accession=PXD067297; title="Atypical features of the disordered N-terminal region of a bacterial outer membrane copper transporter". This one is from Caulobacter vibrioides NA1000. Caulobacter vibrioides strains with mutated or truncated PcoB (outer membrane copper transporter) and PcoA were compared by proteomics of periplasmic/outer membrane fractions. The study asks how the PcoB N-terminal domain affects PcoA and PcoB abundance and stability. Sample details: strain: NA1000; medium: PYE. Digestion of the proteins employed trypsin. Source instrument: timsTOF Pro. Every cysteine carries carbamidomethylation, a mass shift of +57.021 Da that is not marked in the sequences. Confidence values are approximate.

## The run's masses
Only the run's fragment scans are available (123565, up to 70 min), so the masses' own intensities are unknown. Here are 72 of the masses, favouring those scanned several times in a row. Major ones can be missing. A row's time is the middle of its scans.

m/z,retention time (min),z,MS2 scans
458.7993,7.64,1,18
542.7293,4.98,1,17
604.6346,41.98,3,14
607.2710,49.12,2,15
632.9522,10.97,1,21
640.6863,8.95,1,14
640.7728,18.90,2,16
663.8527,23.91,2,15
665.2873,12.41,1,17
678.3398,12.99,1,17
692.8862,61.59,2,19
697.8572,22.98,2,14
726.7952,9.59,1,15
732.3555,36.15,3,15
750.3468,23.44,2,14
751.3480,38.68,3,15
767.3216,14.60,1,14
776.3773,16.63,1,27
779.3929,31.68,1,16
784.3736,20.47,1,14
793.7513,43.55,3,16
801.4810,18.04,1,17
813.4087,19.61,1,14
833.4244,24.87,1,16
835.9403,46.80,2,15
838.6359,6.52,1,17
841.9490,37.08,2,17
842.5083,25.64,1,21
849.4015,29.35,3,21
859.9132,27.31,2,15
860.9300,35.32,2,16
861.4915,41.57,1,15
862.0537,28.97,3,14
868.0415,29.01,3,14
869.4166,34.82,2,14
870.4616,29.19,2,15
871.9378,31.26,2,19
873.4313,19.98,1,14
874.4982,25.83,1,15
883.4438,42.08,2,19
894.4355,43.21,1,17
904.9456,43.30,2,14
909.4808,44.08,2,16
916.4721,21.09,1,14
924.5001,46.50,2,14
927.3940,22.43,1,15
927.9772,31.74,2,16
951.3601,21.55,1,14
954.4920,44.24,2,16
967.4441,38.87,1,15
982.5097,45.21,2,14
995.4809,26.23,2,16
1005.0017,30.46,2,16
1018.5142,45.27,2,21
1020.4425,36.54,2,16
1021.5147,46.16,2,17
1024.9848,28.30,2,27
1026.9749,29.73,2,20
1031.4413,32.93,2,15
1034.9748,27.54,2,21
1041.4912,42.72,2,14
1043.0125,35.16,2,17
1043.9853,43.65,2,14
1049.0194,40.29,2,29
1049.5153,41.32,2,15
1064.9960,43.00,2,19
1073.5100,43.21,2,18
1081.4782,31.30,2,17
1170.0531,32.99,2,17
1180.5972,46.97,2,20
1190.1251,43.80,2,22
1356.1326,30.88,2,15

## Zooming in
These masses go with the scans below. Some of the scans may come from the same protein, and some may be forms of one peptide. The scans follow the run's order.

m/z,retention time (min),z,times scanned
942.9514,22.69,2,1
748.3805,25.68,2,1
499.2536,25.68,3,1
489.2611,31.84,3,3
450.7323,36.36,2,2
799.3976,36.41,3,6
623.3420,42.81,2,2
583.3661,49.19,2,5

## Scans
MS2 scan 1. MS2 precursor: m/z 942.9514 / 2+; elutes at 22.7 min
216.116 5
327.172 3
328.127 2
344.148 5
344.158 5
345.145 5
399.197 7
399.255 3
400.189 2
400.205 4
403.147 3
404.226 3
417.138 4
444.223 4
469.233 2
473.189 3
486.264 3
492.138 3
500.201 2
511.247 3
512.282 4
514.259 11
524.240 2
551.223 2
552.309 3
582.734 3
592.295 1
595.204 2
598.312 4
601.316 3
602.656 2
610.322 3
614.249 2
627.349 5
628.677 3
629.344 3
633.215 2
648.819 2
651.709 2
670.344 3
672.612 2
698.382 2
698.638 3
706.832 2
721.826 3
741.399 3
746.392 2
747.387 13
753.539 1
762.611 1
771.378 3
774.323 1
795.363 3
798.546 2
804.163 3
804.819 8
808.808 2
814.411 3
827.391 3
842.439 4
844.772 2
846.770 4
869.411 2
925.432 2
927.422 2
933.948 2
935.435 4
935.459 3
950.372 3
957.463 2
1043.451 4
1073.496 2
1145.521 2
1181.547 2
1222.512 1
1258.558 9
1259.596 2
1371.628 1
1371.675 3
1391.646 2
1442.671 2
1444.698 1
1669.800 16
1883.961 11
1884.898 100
Ions assigned: 399.197 y3 +HDK; 512.282 y4 +L; 670.344 y6 +AS; 741.399 y7 +A; 842.439 y8 +T; 957.463 y9 +D; 1258.558 y12 +ADD; 1371.628 y13 +I; 1442.671 y14 +A; 771.378 y15^2 +V; 1669.800 y16 +Q; 344.158 b3 +SQQ; 514.259 b5 +VA; 627.349 b6 +I; 698.382 b7 +A; 1043.451 b10 +DDD; 610.322 b6-17; 486.264 a5; 933.948 prec-18^2; 1884.898 prec; 403.147 DDTA internal
Plausible peptides:
  SQQVAIADDDTAASLHDK	0.99
Protein: Methionyl-tRNA formyltransferase (fmt, B8GYF1)

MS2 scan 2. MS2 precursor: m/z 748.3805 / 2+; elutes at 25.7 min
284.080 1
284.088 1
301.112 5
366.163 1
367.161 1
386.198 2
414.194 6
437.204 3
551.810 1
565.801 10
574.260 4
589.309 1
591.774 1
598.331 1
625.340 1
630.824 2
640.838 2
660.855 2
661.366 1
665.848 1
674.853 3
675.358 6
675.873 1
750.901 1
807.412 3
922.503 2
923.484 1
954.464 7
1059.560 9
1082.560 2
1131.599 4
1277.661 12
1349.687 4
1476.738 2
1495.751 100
Ions assigned: 366.163 y3 +FAE; 437.204 y4 +A; 574.260 y5 +H; 954.464 y9; 1082.560 y10 +K; 598.331 y11^2 +L; 301.112 b3 +GQD; 414.194 b4 +L; 922.503 b9; 1059.560 b10 +H; 565.801 b11^2 +A; 1277.661 b12 +F; 674.853 b13^2 +A; 284.088 b3-17; 630.824 b12-17^2; 665.848 b13-18^2; 1495.751 prec; 589.309 PSPVHA internal
Plausible peptides:
  GQDLKPSPVHAFAE	0.99
Protein: Methionyl-tRNA formyltransferase (fmt, B8GYF1)

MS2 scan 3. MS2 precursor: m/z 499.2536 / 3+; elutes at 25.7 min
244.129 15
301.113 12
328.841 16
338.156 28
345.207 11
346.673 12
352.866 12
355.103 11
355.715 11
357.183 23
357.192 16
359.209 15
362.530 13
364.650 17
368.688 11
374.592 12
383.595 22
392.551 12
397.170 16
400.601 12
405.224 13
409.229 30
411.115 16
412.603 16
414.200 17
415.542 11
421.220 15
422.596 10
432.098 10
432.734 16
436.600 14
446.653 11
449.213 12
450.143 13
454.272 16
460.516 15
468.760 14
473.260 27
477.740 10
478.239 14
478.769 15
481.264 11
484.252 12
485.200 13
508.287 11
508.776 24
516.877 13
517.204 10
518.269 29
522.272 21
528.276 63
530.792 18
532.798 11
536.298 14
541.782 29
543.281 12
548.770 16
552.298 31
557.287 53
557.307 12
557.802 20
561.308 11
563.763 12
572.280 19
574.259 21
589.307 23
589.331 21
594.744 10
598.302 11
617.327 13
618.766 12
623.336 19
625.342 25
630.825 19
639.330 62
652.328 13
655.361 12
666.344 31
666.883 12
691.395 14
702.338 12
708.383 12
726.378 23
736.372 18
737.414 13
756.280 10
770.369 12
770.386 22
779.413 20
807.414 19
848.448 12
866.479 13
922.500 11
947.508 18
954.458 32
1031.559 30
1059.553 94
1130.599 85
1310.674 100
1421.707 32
The same neutral mass as scan 2, in a different charge state and at about the same time. The peaks in common include scan 2's b3, b4, b9, b10, y5 and y9.
Ions assigned: 574.259 y5; 770.386 y7 +PV; 954.458 y9 +PS; 477.740 y9^2; 541.782 y10^2 +K; 1310.674 y12 +DL; 301.113 b3 +GQD; 414.200 b4 +L; 726.378 b7 +KPS; 922.500 b9 +PV; 1059.553 b10 +H; 1130.599 b11 +A; 639.330 b12^2 +F; 589.331 y11-18^2; 1421.707 y13-17; 397.170 b4-17; 557.287 b11-17^2; 630.825 b12-17^2; 666.344 b13-17^2; 1031.559 a10; 405.224 PVHA internal; 421.220 SPVH internal; 518.269 PSPVH internal; 589.307 PSPVHA internal
Plausible peptides:
  GQDLKPSPVHAFAE	0.99
Protein: Methionyl-tRNA formyltransferase (fmt, B8GYF1)

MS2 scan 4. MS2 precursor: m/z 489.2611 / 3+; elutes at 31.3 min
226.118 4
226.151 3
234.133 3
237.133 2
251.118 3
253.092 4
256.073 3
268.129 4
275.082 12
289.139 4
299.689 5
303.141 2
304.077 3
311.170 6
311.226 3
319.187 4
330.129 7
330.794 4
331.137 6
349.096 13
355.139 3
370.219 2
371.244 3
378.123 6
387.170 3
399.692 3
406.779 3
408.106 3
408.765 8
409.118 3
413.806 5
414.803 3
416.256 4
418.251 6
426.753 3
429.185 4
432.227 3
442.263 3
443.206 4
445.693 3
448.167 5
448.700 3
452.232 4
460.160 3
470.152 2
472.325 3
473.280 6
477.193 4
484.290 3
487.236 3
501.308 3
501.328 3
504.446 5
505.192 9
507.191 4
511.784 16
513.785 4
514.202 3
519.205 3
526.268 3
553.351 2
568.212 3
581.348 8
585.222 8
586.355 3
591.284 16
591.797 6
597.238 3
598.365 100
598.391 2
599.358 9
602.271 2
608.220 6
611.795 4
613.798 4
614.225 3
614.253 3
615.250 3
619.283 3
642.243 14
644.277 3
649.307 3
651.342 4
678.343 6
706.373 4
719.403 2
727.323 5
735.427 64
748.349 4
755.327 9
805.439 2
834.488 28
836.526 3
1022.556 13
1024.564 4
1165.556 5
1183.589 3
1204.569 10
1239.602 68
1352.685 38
Ions assigned: 501.308 y4; 598.365 y5 +P; 299.689 y5^2; 735.427 y6 +H; 834.488 y7 +V; 1022.556 y9 +GM; 511.784 y9^2; 591.797 y10^2 +C; 1239.602 y11 +G; 1352.685 y12 +L; 484.290 y4-17; 581.348 y5-17; 1165.556 y10-17; 611.795 y11-17^2; 237.133 VH internal; 275.082 GCG internal; 311.170 PNV internal; 448.167 CGMV internal
Plausible peptides:
  ILGCGMVHPNVLR	0.99
Protein: Phenylalanine--tRNA ligase alpha subunit (pheS, B8H307)

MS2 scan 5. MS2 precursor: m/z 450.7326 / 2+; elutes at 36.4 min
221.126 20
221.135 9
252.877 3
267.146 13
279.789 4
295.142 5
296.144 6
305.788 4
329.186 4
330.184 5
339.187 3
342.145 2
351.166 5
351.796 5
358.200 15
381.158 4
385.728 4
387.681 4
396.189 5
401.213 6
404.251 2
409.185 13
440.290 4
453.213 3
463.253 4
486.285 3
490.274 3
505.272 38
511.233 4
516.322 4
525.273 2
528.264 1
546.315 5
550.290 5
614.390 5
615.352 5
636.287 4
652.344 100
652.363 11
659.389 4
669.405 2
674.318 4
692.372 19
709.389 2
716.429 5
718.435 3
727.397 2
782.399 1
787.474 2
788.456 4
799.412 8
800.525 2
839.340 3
Ions assigned: 505.272 y4; 652.344 y5 +F; 799.412 y6 +F; 396.189 b3 +TFF; 782.399 y6-17; 221.126 a2; 295.142 FF internal; 409.185 FFN internal
Plausible peptides:
  TFFFNPK	0.75
  none of these	0.25
Protein: Phenylalanine--tRNA ligase alpha subunit (pheS, B8H307), if the peptide is right

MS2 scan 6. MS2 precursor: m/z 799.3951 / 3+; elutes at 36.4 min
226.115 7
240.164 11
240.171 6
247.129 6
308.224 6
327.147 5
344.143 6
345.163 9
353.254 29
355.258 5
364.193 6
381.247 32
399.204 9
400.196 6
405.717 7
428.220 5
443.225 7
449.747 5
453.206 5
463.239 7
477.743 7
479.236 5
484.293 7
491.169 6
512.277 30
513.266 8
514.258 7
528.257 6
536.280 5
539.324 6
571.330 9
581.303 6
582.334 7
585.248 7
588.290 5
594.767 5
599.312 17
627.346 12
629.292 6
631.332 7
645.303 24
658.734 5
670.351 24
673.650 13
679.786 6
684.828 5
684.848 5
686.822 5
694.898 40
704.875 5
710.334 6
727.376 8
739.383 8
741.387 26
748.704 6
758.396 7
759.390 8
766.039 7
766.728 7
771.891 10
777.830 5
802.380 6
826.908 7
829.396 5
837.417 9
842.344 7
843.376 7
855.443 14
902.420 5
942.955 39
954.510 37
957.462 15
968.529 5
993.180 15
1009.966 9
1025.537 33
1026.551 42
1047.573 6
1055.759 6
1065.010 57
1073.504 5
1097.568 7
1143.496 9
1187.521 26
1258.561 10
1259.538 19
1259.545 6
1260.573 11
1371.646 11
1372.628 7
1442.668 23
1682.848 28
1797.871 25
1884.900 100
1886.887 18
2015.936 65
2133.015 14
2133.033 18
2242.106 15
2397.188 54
Compared with scan 1, the neutral mass is about 511.28 Da heavier. Recurring here: scan 1's y3, y4, y6, y7, y9, y12, y13 and y14. Shifted by that mass: that scan's b3 to 855.443 (b8 here), b5 to 1025.537 (b10 here).
Ions assigned: 399.204 y3 +HDK; 512.277 y4 +L; 670.351 y6 +AS; 741.387 y7 +A; 957.462 y9 +DT; 479.236 y9^2; 1187.521 y11 +DD; 1258.561 y12 +A; 1371.646 y13 +I; 1442.668 y14 +A; 942.955 y18^2; 2015.936 y19 +M; 1065.010 y20^2 +L; 2242.106 y21 +I; 381.247 b4; 599.312 b6 +MS; 727.376 b7 +Q; 855.443 b8 +Q; 954.510 b9 +V; 1025.537 b10 +A; 1797.871 b18; 1884.900 b19 +S; 585.248 y11-18^2; 826.908 y16-17^2; 581.303 b6-18; 837.417 b8-18; 240.171 a3; 353.254 a4; 571.330 a6; 443.225 SQQV internal; 453.206 SLHD internal
Plausible peptides:
  GPILMSQQVAIADDDTAASLHDK	0.99
Protein: Methionyl-tRNA formyltransferase (fmt, B8GYF1)

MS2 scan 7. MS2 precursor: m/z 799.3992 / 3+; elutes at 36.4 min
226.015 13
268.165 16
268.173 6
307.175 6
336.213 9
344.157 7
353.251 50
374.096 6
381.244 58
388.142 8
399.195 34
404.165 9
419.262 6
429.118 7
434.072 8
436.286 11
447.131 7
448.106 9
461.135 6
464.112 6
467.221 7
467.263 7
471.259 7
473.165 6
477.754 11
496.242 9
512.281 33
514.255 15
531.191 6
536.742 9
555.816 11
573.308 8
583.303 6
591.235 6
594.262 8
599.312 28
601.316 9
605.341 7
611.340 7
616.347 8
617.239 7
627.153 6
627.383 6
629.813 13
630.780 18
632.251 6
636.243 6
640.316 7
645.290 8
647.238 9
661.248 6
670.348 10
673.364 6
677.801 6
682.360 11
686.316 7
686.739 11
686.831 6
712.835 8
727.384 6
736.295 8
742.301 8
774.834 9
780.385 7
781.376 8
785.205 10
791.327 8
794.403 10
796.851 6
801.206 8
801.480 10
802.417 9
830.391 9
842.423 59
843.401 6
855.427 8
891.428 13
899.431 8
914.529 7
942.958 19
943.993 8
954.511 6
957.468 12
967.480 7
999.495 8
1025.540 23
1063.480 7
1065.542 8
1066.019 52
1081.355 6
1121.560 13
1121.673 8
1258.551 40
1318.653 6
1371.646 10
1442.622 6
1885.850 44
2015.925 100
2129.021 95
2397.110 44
The same precursor as scan 6 and at about the same time. The peaks in common include scan 6's b10, y3, y6, y9, y12, y13, y18^2 and y19.
Ions assigned: 399.195 y3 +HDK; 670.348 y6 +ASL; 842.423 y8 +TA; 957.468 y9 +D; 536.742 y10^2 +D; 594.262 y11^2 +D; 1258.551 y12 +A; 1371.646 y13 +I; 686.316 y13^2; 899.431 y17^2; 942.958 y18^2 +S; 2015.925 y19 +M; 2129.021 y20 +L; 1121.560 y21^2 +I; 780.385 y22^3 +P; 268.165 b3 +GPI; 381.244 b4 +L; 512.281 b5 +M; 599.312 b6 +S; 727.384 b7 +Q; 855.427 b8 +Q; 954.511 b9 +V; 1025.540 b10 +A; 677.801 y13-17^2; 712.835 y14-18^2; 353.251 a4; 344.157 SQQ internal; 447.131 DDDT internal
Plausible peptides:
  GPILMSQQVAIADDDTAASLHDK	0.99
Protein: Methionyl-tRNA formyltransferase (fmt, B8GYF1)

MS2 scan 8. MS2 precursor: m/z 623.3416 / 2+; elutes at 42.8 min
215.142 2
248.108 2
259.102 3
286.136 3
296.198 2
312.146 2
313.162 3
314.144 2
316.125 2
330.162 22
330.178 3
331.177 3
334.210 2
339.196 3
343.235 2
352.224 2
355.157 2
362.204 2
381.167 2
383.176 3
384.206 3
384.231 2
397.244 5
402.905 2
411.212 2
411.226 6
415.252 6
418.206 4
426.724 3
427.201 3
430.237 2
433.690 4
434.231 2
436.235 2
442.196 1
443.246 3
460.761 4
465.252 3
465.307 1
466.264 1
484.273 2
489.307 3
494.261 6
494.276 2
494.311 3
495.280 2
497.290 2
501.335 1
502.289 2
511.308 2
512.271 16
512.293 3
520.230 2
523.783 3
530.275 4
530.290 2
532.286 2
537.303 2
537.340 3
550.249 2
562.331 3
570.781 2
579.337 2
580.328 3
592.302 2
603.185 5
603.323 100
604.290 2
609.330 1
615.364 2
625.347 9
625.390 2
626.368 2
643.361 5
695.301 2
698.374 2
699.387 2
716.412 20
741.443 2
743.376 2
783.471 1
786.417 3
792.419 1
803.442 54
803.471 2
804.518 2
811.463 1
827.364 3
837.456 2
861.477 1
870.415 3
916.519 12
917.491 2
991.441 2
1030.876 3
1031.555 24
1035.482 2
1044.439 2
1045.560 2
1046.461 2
Ions assigned: 603.323 y5; 716.412 y6 +L; 803.442 y7 +S; 916.519 y8 +L; 1031.555 y9 +D; 215.142 b2 +TL; 330.162 b3 +D; 443.246 b4 +L; 530.275 b5 +S; 643.361 b6 +L; 811.463 b8 +PA; 418.206 y3-17; 699.387 y6-17; 786.417 y7-17; 512.271 b5-18; 625.347 b6-18; 415.252 a4; 502.289 a5
Plausible peptides:
  TLDLSLPAPYR	0.99
Protein: Phenylalanine--tRNA ligase alpha subunit (pheS, B8H307)

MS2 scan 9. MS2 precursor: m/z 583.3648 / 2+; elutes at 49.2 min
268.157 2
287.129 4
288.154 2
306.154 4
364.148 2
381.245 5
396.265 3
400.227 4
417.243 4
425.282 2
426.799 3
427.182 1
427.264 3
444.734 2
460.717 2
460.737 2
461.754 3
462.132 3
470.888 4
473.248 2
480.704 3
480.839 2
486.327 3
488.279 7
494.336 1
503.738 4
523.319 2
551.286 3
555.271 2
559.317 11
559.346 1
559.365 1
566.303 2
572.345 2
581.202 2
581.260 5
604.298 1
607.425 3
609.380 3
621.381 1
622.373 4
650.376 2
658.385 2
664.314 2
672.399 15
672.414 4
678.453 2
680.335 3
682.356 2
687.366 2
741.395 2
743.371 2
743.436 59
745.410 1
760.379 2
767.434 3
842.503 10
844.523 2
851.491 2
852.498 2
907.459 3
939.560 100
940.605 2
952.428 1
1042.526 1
Ions assigned: 417.243 y3 +IER; 488.279 y4 +A; 559.317 y5 +A; 672.399 y6 +L; 743.436 y7 +A; 842.503 y8 +V; 939.560 y9 +P; 494.336 b5; 678.453 b7 +LA; 287.129 y2-17; 381.245 LPVA internal; 523.319 PVALAA internal
Plausible peptides:
  LLPVALAAIER	0.99
Protein: Methionyl-tRNA formyltransferase (fmt, B8GYF1)

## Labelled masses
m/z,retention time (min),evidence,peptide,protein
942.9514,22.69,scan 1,SQQVAIADDDTAASLHDK,fmt
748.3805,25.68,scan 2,GQDLKPSPVHAFAE,fmt
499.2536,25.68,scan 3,GQDLKPSPVHAFAE,fmt
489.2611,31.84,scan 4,ILGCGMVHPNVLR,pheS
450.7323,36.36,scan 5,TFFFNPK (uncertain),"pheS, if the peptide is right"
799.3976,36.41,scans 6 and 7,GPILMSQQVAIADDDTAASLHDK,fmt
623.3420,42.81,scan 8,TLDLSLPAPYR,pheS
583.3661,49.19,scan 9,LLPVALAAIER,fmt

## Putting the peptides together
- Scans 1, 2, 3, 6, 7 and 9: 4 peptides of Methionyl-tRNA formyltransferase (fmt, B8GYF1). These scans cover residues 40-53, 145-167 and 175-185 of its 308 residues.
- Scans 4 and 8: 2 peptides of Phenylalanine--tRNA ligase alpha subunit (pheS, B8H307). These scans cover residues 91-101 and 285-297 of its 357 residues. Scan 5 may belong here too.